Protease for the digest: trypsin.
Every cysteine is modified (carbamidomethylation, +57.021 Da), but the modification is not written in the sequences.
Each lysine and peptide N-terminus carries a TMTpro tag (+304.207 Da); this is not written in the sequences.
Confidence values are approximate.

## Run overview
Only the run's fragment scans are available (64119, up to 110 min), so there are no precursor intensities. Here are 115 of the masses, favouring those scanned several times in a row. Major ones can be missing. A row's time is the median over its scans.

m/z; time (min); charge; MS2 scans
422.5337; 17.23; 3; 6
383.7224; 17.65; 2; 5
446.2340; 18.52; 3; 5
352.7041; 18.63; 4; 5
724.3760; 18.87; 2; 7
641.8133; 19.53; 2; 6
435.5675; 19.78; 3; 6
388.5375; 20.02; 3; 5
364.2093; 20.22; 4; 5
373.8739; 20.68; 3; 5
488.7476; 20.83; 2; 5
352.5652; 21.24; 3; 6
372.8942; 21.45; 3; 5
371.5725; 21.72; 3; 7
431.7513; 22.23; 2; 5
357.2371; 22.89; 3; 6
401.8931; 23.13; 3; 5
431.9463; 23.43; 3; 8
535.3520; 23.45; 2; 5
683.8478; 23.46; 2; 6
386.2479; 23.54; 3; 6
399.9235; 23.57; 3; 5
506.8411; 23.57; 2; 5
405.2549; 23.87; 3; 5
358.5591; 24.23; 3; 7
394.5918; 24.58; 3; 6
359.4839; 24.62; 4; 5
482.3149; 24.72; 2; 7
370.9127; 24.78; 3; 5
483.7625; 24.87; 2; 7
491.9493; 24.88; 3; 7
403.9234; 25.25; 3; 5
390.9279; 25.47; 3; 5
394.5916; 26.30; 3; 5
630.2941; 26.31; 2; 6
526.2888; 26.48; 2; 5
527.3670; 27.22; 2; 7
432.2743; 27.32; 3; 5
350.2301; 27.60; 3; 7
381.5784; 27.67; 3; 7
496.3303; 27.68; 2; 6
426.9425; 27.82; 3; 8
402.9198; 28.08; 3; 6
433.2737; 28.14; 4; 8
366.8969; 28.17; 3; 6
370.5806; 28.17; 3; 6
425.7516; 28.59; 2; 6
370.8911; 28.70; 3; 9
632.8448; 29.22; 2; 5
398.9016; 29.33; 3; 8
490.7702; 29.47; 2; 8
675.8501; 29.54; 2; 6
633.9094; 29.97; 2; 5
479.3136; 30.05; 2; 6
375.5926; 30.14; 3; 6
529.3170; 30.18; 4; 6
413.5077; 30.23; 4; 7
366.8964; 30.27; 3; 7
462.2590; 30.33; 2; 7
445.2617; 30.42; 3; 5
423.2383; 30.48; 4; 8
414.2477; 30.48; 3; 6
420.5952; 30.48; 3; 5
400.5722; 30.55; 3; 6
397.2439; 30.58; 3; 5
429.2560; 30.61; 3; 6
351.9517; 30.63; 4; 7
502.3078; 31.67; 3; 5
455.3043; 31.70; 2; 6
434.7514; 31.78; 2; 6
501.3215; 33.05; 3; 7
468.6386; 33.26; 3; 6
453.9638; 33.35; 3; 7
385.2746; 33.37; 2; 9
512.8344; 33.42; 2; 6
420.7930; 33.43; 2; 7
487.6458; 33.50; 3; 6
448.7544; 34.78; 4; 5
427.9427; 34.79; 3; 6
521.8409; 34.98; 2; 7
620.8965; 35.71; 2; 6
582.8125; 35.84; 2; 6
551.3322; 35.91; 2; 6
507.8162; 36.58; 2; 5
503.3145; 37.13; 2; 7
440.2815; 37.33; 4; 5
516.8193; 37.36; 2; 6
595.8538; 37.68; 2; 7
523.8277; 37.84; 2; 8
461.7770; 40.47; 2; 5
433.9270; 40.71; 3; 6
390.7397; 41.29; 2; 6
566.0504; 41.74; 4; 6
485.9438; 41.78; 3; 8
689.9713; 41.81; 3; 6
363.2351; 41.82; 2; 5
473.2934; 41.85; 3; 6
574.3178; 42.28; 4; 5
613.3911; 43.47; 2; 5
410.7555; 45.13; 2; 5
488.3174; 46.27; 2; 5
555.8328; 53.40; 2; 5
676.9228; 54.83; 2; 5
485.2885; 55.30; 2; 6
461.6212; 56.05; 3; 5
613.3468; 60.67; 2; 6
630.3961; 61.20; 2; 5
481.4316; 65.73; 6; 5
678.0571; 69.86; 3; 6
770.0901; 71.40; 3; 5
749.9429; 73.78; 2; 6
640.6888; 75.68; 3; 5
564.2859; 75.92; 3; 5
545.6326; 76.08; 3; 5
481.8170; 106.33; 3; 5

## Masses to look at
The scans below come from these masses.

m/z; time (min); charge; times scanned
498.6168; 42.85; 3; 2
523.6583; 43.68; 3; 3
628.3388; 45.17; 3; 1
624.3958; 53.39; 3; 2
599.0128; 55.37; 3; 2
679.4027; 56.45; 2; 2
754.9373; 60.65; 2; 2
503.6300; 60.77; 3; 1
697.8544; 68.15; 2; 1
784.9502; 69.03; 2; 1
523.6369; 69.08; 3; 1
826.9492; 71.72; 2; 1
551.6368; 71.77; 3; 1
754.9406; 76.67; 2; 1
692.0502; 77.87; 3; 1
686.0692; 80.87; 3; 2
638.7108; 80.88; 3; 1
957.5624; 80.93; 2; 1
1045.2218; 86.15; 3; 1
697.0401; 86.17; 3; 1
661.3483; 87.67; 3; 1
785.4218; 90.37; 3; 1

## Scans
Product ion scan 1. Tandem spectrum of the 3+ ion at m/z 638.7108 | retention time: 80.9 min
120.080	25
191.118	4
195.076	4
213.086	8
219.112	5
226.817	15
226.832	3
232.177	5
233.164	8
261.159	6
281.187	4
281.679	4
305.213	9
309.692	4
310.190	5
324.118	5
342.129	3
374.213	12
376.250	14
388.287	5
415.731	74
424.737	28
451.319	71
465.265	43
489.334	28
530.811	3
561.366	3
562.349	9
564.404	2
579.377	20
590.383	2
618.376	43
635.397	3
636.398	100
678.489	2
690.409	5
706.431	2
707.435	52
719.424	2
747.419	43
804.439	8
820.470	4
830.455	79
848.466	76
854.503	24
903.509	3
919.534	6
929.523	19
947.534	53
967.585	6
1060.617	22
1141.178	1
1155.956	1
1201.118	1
Assignment: ALEETVLFAGQK (almost certain, 99%)
What each peak is:
y1 451.319
y2 579.377
y3 636.398
y4 707.435
y5 854.503
y6 967.585
b1 376.250
b2 489.334
b3 618.376
b4 747.419
b5 848.466
b6 947.534
b7 1060.617
y2-H2O 561.366
y2-NH3 562.349
y2-NH3^2 281.679
y3-NH3^2 310.190
y4-NH3 690.409
b5-H2O 830.455
b6-H2O 929.523
a3 590.383
a4 719.424
a5 820.470
a6 919.534
int FA-CO 191.118
int FA 219.112
int LF-CO 233.164
int LF 261.159
immonium F 120.080
tag ion 305.213

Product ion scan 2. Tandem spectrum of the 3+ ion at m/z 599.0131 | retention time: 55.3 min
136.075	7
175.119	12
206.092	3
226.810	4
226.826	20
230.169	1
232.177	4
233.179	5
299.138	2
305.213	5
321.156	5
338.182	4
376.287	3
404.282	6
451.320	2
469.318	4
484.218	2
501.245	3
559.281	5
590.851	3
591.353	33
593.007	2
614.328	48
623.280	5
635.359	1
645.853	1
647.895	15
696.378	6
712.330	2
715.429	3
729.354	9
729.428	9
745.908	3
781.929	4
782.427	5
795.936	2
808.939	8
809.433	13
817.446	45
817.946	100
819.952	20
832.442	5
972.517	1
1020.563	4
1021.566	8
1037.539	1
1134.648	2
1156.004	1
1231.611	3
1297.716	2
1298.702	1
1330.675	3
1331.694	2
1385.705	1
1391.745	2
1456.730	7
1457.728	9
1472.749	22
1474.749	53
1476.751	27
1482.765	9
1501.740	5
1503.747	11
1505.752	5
Assignment: VTKEDLYYR (almost certain, 99%)
What each peak is:
y1 175.119
y2 338.182
y3 501.245
y4 614.328
y5 729.354
y7^2 645.853
y8 1391.745
y8^2 696.378
b1 404.282
b3^2 469.318
b5^2 591.353
b6^2 647.895
b7^2 729.428
y2-NH3 321.156
y3-NH3 484.218
y5-NH3 712.330
a1 376.287
prec-H2O^3 593.007
immonium Y 136.075
tag ion 305.213

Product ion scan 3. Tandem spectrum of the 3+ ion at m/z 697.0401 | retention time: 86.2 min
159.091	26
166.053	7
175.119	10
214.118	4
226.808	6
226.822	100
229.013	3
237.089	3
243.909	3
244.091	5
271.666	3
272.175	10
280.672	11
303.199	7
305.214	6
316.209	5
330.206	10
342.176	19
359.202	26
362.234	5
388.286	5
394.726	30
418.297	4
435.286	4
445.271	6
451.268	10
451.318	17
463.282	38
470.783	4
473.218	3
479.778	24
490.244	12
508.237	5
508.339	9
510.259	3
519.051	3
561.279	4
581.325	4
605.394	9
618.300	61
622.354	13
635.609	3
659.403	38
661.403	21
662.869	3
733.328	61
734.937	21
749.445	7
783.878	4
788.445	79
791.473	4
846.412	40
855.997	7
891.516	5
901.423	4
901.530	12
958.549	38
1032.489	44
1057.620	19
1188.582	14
Assignment: GTPVELGVWIDGAMPSR (almost certain, 99%)
What each peak is:
y1 175.119
y3 359.202
y4 490.244
y5 561.279
y6 618.300
y7 733.328
y8 846.412
y9 1032.489
y11 1188.582
b1 362.234
b2 463.282
b4 659.403
b5 788.445
b6 901.530
b7 958.549
b8 1057.620
y3-NH3 342.176
y4-NH3 473.218
y9-NH3^2 508.237
b2-H2O 445.271
a2 435.286
int DGA 244.091
immonium W 159.091
tag ion 305.214

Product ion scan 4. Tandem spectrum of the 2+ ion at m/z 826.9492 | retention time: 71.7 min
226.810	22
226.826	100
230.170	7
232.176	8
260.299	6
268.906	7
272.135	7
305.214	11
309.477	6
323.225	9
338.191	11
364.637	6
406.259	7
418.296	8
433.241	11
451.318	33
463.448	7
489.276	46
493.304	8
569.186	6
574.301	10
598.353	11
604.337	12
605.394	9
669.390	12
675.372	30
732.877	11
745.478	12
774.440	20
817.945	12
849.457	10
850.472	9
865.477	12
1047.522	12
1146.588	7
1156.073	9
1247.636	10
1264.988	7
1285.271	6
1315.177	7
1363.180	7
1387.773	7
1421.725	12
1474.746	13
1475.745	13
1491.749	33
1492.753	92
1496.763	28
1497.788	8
Assignment: TTVGMALADSLNR (highly likely, 90%)
What each peak is:
y4 489.276
y10 1047.522
y11 1146.588
y12 1247.636
b1 406.259
b6 865.477
y2-NH3 272.135
prec-H2O^2 817.945
tag ion 305.214

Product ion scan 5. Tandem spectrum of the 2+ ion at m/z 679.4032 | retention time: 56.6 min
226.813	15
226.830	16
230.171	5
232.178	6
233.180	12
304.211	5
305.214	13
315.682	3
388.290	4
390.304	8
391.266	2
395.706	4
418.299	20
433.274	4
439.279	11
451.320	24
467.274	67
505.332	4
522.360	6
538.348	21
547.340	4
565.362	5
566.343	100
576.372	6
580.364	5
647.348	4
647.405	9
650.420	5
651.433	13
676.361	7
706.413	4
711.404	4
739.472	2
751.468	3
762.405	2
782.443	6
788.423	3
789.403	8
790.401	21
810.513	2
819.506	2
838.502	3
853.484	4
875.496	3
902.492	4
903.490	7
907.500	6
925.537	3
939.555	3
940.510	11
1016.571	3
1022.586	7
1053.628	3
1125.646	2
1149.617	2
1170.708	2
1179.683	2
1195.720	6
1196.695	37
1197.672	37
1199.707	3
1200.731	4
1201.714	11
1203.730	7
Assignment: ISAAMEK (almost certain, 99%)
What each peak is:
y1 451.320
y2 580.364
y3 711.404
y4 782.443
y5 853.484
y6 940.510
b1 418.299
b2 505.332
b3 576.372
b4 647.405
a1 390.304
tag ion 305.214

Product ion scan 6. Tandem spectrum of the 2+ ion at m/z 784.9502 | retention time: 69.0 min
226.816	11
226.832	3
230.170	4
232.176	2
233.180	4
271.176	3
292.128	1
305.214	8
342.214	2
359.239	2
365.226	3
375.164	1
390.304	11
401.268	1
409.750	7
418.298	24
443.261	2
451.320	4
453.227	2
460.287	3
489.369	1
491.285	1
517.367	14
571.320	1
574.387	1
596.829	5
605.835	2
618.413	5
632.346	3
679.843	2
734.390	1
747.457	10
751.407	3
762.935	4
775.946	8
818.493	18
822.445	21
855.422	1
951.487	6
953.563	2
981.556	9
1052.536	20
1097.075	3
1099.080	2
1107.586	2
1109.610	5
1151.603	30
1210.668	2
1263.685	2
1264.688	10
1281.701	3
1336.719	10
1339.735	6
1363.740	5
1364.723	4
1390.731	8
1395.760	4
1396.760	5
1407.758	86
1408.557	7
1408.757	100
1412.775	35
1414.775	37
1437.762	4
Assignment: LVTEAYQTAIR (highly likely, 90%); or IVTEAYQTALR (less likely, 5%)
What each peak is, assuming the first:
y3 359.239
y4 460.287
y6 751.407
y7 822.445
y8 951.487
y9 1052.536
y10 1151.603
b1 418.298
b2 517.367
b3 618.413
b4 747.457
b5 818.493
b6 981.556
b7 1109.610
b8 1210.668
b9 1281.701
y2-NH3 271.176
y3-NH3 342.214
y4-NH3 443.261
y5-NH3 571.320
b9-H2O 1263.685
a1 390.304
a2 489.369
a6 953.563
prec-H2O^2 775.946
tag ion 305.214

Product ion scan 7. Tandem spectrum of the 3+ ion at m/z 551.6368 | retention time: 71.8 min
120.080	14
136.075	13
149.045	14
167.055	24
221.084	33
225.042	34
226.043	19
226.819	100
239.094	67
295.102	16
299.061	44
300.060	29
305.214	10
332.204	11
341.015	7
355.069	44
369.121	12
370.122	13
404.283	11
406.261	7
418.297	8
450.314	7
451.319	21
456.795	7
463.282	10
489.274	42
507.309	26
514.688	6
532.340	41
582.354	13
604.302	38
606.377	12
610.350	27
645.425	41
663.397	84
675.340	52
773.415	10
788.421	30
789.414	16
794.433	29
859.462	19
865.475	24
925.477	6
The same neutral mass as scan 4, in a different charge state and at about the same time. The peaks in common include that scan's b1, b6 and y4.
Assignment: TTVGMALADSLNR (almost certain, 99%)
What each peak is:
y4 489.274
y5 604.302
y6 675.340
y7 788.421
y8 859.462
b1 406.261
b2 507.309
b3 606.377
b4 663.397
b5 794.433
b6 865.475
tag ion 305.214

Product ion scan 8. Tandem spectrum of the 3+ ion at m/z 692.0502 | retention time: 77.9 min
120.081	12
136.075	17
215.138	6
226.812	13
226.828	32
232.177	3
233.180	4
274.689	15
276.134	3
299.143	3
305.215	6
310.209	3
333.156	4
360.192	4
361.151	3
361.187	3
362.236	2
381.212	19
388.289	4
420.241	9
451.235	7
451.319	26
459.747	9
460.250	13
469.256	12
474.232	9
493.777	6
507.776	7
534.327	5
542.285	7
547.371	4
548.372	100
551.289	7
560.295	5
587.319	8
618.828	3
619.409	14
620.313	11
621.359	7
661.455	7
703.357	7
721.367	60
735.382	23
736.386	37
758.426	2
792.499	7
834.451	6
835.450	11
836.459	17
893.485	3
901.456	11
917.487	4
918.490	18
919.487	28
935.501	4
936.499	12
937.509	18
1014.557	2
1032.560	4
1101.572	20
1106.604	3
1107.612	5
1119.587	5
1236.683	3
Assignment: GEETPTLSYMLPK (almost certain, 99%)
What each peak is:
y1 451.319
y2 548.372
y2^2 274.689
y3 661.455
y4 792.499
b1 362.236
b4 721.367
b7 1032.560
b8 1119.587
b4-H2O 703.357
b6-H2O 901.456
b8-H2O 1101.572
int TL 215.138
immonium Y 136.075
tag ion 305.215

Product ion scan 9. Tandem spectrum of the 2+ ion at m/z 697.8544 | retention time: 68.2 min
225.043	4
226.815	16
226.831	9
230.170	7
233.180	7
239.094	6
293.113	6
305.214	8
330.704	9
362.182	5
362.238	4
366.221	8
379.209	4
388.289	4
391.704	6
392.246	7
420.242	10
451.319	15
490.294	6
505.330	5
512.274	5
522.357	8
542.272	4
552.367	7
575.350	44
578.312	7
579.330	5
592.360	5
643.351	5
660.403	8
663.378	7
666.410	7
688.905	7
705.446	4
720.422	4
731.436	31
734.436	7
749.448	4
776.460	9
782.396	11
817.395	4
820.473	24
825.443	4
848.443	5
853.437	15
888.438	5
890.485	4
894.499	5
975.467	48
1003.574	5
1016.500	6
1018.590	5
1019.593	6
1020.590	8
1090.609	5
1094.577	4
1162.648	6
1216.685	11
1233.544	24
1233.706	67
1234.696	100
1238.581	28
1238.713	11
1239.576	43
Assignment: DSAFGAYFGR (almost certain, 99%)
What each peak is:
y3 379.209
y4 542.272
y7 817.395
y8 888.438
y9 975.467
b1 420.242
b3 578.312
b5 782.396
b6 853.437
b7 1016.500
y3-NH3 362.182
a1 392.246
a6 825.443
tag ion 305.214

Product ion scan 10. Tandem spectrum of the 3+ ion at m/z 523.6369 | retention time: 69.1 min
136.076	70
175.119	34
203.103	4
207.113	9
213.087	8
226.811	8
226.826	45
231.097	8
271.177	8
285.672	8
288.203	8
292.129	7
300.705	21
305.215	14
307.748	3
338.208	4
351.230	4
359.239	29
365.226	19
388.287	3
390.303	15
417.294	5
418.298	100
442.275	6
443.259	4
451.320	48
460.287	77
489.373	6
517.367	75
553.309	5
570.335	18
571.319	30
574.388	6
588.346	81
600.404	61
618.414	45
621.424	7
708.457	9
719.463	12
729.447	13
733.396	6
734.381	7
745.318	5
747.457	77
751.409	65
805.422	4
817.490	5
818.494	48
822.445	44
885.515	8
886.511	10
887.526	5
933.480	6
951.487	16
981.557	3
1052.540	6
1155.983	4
Same neutral mass as scan 6, in a different charge state and at about the same time. The peaks in common include that scan's b5, b6, y3, y4, y6, y7, y8 and y9.
Assignment: LVTEAYQTAIR (highly likely, 90%); or IVTEAYQTALR (less likely, 5%)
What each peak is, assuming the first:
y1 175.119
y2 288.203
y3 359.239
y4 460.287
y5 588.346
y6 751.409
y7 822.445
y8 951.487
y9 1052.540
b1 418.298
b2 517.367
b3 618.414
b4 747.457
b5 818.494
b6 981.557
y2-NH3 271.177
y4-H2O 442.275
y4-NH3 443.259
y5-H2O 570.335
y5-NH3 571.319
y5-H2O^2 285.672
y6-H2O 733.396
y6-NH3 734.381
y7-NH3 805.422
y8-H2O 933.480
b3-H2O 600.404
b4-H2O 729.447
a1 390.303
a2 489.373
a4 719.463
int TE-CO 203.103
int TE-H2O 213.087
int TE 231.097
int YQ 292.129
immonium Y 136.076
tag ion 305.215

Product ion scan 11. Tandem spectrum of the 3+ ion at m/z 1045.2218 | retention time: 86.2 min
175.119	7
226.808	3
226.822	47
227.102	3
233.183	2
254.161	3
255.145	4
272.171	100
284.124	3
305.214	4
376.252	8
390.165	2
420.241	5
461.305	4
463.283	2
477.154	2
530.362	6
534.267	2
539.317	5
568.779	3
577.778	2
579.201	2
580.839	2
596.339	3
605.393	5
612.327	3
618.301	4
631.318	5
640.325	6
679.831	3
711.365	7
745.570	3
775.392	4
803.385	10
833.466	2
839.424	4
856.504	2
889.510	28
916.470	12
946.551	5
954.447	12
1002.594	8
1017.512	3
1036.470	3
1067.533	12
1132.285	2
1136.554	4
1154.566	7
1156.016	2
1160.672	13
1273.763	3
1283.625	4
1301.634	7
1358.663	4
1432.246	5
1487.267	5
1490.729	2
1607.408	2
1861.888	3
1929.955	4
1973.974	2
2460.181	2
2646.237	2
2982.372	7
Assignment: AYGDQDLSFGPEYIIPKPFDPR (almost certain, 99%)
What each peak is:
y1 175.119
y2 272.171
y4 534.267
y5 631.318
y7 1160.672
y7^2 580.839
y8 1273.763
b1 376.252
b2 539.317
b3 596.339
b4 711.365
b5 839.424
b6 954.447
b7 1067.533
b8 1154.566
b9 1301.634
b10 1358.663
b15 1973.974
y2-H2O 254.161
y2-NH3 255.145
b8-H2O 1136.554
b9-H2O 1283.625
int PE 227.102
int GPE 284.124
int PEY 390.165
int PK 530.362
int PKPFD 889.510
tag ion 305.214

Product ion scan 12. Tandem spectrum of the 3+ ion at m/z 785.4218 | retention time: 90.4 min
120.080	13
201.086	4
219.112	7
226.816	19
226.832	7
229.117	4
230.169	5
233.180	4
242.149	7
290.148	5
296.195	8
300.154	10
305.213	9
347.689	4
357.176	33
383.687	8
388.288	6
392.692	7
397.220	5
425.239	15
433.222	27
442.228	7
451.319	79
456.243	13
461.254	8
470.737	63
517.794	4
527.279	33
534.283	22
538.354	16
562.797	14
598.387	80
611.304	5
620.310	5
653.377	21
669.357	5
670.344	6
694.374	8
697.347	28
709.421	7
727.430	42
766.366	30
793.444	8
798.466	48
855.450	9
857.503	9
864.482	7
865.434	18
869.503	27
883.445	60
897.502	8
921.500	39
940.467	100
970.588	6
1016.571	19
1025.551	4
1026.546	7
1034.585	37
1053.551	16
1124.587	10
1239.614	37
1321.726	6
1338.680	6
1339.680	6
Assignment: NDYSVGLADVFAAEFK (almost certain, 99%)
What each peak is:
y1 451.319
y2 598.387
y3 727.430
y4 798.466
y5 869.503
y6 1016.571
b2 534.283
b3 697.347
b5 883.445
b6 940.467
b7 1053.551
b8 1124.587
b9 1239.614
b10 1338.680
y3-H2O 709.421
b4-H2O 766.366
b5-H2O 865.434
a3 669.357
a5 855.450
a7 1025.551
int AE 201.086
int FA 219.112
int GLA 242.149
int FAA 290.148
int LAD 300.154
int GLAD 357.176
immonium F 120.080
tag ion 305.213
b10 iso1 1339.680

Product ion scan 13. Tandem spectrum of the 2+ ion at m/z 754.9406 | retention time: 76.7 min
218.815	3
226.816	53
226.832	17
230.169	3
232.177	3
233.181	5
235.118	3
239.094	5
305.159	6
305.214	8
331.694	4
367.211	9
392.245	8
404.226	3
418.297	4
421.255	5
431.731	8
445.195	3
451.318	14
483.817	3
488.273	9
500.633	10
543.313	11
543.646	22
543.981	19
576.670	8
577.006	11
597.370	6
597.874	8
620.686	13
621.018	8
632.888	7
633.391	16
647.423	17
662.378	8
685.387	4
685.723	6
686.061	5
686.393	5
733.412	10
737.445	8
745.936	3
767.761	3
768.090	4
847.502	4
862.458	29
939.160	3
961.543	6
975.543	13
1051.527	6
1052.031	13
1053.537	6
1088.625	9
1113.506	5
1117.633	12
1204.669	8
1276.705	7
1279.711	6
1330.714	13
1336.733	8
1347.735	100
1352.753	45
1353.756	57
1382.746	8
Assignment: SGVNAEILVFR (almost certain, 99%)
What each peak is:
y3 421.255
y5 647.423
y7 847.502
y8 961.543
y10 1117.633
b1 392.245
b4 662.378
b5 733.412
b6 862.458
b7 975.543
b8 1088.625
y2-NH3 305.159
y3-NH3 404.226
prec-H2O^2 745.936
tag ion 305.214

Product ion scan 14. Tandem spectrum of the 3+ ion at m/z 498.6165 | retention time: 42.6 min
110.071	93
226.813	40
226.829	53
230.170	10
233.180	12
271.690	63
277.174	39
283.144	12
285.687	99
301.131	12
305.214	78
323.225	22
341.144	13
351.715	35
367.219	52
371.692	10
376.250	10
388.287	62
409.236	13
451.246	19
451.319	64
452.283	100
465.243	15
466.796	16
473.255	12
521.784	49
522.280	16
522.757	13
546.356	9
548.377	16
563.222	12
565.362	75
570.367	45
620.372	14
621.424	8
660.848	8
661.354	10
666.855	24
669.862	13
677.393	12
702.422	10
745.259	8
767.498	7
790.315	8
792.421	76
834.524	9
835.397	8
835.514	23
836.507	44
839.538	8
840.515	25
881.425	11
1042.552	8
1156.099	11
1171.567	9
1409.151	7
Assignment: FPAGDHNK (almost certain, 99%)
What each peak is:
y1 451.319
y2 565.362
y3 702.422
y3^2 351.715
y6^2 473.255
y7 1042.552
y7^2 521.784
b1 452.283
b3 620.372
b4 677.393
b5 792.421
b6^2 465.243
int PAGD 341.144
immonium H 110.071
tag ion 305.214

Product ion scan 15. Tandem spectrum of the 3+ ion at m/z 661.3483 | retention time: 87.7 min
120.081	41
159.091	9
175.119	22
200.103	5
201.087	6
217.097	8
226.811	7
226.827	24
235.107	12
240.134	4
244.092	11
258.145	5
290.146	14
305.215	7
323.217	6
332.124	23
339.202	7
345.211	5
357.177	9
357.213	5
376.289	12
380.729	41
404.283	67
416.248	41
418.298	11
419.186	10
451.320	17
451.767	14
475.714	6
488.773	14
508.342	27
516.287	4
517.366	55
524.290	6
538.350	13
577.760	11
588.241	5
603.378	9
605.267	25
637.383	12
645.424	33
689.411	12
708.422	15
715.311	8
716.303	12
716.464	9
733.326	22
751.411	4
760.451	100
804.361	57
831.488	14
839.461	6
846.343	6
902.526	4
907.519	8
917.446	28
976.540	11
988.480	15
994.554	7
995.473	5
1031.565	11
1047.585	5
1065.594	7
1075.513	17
Assignment: VIQDFSALAQWEDR (almost certain, 99%)
What each peak is:
y1 175.119
y2 290.146
y3 419.186
y4 605.267
y5 733.326
y6 804.361
y7 917.446
y8 988.480
y9 1075.513
b1 404.283
b2 517.366
b3 645.424
b4 760.451
b5 907.519
b6 994.554
b7 1065.594
y4-NH3 588.241
y5-H2O 715.311
y5-NH3 716.303
b6-H2O 976.540
b7-H2O 1047.585
a1 376.289
int AQ 200.103
int FS-H2O 217.097
int FS 235.107
int QD 244.092
int IQD 357.177
immonium F 120.081
immonium W 159.091
tag ion 305.215

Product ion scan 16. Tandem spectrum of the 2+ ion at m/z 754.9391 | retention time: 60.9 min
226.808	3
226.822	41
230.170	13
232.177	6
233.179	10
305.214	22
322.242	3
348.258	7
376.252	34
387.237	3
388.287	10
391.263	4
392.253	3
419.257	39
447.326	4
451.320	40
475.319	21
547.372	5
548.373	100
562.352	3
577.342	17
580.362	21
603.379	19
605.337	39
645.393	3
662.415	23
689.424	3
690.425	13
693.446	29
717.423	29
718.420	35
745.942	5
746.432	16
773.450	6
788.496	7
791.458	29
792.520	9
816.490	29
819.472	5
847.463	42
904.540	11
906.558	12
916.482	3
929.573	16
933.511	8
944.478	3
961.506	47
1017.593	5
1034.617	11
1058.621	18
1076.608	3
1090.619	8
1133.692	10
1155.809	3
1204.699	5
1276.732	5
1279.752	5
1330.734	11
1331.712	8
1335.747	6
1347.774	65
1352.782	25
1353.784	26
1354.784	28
Assignment: NWIENPK (almost certain, 99%)
What each peak is:
y1 451.320
y2 548.373
y3 662.415
y4 791.458
y5 904.540
y6 1090.619
b1 419.257
b2 605.337
b3 718.420
b4 847.463
b5 961.506
y3-NH3 645.393
y4-H2O 773.450
b5-NH3 944.478
a1 391.263
a2 577.342
a3 690.425
a4 819.472
a5 933.511
prec-NH3^2 746.432
tag ion 305.214
Probable co-eluting peptide: AVQNVLEK (2+), giving b2 475.319, y2 580.362, b3 603.379, y3 693.446, b4 717.423, y4 792.520, b5 816.490, y5 906.558, b6 929.573, y6 1034.617, b7 1058.621, y7 1133.692

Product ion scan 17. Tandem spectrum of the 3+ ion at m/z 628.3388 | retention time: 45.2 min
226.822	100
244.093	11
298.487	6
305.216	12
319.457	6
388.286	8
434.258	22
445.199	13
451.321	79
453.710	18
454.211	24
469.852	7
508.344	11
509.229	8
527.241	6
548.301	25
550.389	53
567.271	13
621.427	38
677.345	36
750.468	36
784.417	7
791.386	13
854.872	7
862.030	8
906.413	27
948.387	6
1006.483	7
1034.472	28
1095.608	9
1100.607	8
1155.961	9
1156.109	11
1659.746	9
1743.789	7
Assignment: ENENDQVEAVK (almost certain, 99%)
What each peak is:
y1 451.321
y2 550.389
y3 621.427
y4 750.468
b1 434.258
b2 548.301
b3 677.345
b4 791.386
b5 906.413
b6 1034.472
a6 1006.483
int NE 244.093
tag ion 305.216

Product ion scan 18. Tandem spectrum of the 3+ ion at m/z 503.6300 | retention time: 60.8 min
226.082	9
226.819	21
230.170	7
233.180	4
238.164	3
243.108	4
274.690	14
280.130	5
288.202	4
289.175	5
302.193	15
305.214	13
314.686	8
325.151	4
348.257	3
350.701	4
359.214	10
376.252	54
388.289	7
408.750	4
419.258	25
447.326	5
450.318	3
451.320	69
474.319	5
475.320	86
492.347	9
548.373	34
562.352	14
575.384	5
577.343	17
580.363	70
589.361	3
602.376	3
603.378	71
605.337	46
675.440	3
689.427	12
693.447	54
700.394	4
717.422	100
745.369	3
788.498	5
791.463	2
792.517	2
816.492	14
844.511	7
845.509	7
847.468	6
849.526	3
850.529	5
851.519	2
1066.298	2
Same neutral mass as scan 16, at another charge and at about the same time. Recurring here: that scan's b1, b2, b4, y1, y2 and y4.
Assignment: NWIENPK (almost certain, 98%)
What each peak is:
y1 451.320
y2 548.373
y2^2 274.690
y4 791.463
b1 419.258
b2 605.337
b4 847.468
a2 577.343
tag ion 305.214

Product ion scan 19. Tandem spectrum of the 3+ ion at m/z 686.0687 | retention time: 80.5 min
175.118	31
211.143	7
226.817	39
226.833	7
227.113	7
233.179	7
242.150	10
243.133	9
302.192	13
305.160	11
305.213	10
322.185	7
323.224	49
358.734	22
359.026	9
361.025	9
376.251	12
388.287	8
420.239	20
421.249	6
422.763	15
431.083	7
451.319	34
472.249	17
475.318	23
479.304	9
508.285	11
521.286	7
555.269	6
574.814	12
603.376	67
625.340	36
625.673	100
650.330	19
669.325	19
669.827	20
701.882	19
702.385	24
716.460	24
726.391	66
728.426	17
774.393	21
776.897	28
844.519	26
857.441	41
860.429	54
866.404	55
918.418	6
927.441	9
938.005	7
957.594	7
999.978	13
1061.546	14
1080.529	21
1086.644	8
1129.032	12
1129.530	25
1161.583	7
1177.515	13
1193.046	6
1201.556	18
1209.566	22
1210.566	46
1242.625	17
Assignment: AVQLQLELENYK (almost certain, 99%)
What each peak is:
y1 451.319
y3 728.426
b1 376.251
b2 475.318
b3 603.376
b4 716.460
b5 844.519
b6 957.594
b7 1086.644
tag ion 305.213

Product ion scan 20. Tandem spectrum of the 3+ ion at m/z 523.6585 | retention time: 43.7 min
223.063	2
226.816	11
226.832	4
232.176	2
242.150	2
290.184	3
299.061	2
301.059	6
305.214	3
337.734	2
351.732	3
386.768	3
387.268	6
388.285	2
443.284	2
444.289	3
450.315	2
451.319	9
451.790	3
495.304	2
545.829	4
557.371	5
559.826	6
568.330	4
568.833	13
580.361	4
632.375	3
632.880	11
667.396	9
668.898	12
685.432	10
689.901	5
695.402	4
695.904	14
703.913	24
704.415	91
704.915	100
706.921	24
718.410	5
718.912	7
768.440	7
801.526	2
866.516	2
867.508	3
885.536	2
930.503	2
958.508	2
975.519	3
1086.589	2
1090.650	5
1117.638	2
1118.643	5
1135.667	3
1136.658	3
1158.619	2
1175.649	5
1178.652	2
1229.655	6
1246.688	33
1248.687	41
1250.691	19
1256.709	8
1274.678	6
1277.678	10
Assignment: RLQVTSEK (highly likely, 90%)
What each peak is:
y1 451.319
y2 580.361
y3 667.396
y4 768.440
y5 867.508
b3^2 351.732
b4 801.526
b5^2 451.790
b6^2 495.304
b7 1118.643
b7^2 559.826
y7-H2O^2 545.829
b2-NH3 557.371
b3-NH3 685.432
a7 1090.650
tag ion 305.214

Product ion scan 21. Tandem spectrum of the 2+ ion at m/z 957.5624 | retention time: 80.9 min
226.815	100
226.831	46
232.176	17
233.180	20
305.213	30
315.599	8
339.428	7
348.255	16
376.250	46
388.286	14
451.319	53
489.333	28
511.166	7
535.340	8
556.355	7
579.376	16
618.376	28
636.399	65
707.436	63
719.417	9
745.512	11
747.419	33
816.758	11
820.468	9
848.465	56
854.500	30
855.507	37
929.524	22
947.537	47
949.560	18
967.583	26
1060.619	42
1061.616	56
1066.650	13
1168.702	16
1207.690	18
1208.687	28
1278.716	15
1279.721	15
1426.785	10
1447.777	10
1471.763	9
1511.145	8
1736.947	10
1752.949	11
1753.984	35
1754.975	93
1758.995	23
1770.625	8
Same neutral mass as scan 1, in a different charge state and at about the same time. Recurring here: that scan's b6, b7, y1, y2, y3, y4, y5 and y6.
Assignment: ALEETVLFAGQK (almost certain, 99%)
What each peak is:
y1 451.319
y2 579.376
y3 636.399
y4 707.436
y5 854.500
y6 967.583
y7 1066.650
b1 376.250
b2 489.333
b3 618.376
b4 747.419
b5 848.465
b6 947.537
b7 1060.619
b8 1207.690
b9 1278.716
y9-NH3 1279.721
b6-H2O 929.524
a1 348.255
a5 820.468
tag ion 305.213

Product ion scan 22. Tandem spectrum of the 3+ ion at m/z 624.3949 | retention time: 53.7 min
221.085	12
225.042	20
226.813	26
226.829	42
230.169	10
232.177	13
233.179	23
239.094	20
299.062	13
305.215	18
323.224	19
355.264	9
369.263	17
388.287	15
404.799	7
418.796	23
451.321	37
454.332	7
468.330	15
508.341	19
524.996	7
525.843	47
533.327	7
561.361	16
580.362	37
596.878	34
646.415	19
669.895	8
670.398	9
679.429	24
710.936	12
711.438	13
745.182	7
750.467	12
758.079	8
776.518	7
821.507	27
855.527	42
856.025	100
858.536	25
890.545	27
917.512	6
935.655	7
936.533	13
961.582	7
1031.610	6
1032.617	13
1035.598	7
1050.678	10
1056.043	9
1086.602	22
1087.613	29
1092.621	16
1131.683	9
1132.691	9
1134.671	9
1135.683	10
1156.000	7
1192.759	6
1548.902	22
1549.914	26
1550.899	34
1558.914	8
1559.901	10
Assignment: KVVDAAVEK (almost certain, 99%)
What each peak is:
y1 451.321
y2 580.362
y3 679.429
y4 750.467
y5 821.507
y6 936.533
y7 1035.598
y8 1134.671
b1^2 369.263
b2^2 418.796
b3 935.655
b3^2 468.330
b4 1050.678
b4^2 525.843
b5^2 561.361
b6 1192.759
b6^2 596.878
b7^2 646.415
b8^2 710.936
tag ion 305.215
b8^2 iso1 711.438
y8 iso1 1135.683

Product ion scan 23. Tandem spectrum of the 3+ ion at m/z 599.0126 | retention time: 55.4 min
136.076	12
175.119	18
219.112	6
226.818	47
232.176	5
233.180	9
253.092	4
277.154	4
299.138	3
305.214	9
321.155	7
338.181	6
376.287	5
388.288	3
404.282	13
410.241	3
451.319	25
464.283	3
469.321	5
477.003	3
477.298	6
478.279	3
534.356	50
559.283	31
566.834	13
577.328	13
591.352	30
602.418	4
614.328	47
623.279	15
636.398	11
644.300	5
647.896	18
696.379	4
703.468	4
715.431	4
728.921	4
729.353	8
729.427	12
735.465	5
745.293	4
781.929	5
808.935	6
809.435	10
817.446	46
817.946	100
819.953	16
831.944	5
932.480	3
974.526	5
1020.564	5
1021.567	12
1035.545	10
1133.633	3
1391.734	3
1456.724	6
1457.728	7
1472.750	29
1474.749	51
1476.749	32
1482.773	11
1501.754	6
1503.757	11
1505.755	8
Same precursor as scan 2 and at about the same time. Recurring here: scan 2's b6^2, b7^2, y1, y2, y4, y5, y8 and y8^2.
Assignment: VTKEDLYYR (almost certain, 99%)
What each peak is:
y1 175.119
y2 338.181
y4 614.328
y5 729.353
y8 1391.734
y8^2 696.379
b1 404.282
b3^2 469.321
b5^2 591.352
b6^2 647.896
b7^2 729.427
y2-NH3 321.155
a1 376.287
immonium Y 136.076
tag ion 305.214

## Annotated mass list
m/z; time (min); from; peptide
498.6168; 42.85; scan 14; FPAGDHNK
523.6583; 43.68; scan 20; RLQVTSEK
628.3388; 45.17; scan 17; ENENDQVEAVK
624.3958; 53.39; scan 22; KVVDAAVEK
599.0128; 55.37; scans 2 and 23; VTKEDLYYR
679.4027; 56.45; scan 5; ISAAMEK
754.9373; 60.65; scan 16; NWIENPK
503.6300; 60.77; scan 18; NWIENPK
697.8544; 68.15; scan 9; DSAFGAYFGR
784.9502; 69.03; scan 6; LVTEAYQTAIR
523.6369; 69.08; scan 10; LVTEAYQTAIR
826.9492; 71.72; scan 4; TTVGMALADSLNR
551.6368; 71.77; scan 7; TTVGMALADSLNR
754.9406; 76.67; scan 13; SGVNAEILVFR
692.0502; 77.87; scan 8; GEETPTLSYMLPK
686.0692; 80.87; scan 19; AVQLQLELENYK
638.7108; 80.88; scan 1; ALEETVLFAGQK
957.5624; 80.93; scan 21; ALEETVLFAGQK
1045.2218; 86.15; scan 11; AYGDQDLSFGPEYIIPKPFDPR
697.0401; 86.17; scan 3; GTPVELGVWIDGAMPSR
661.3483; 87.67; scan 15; VIQDFSALAQWEDR
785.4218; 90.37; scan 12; NDYSVGLADVFAAEFK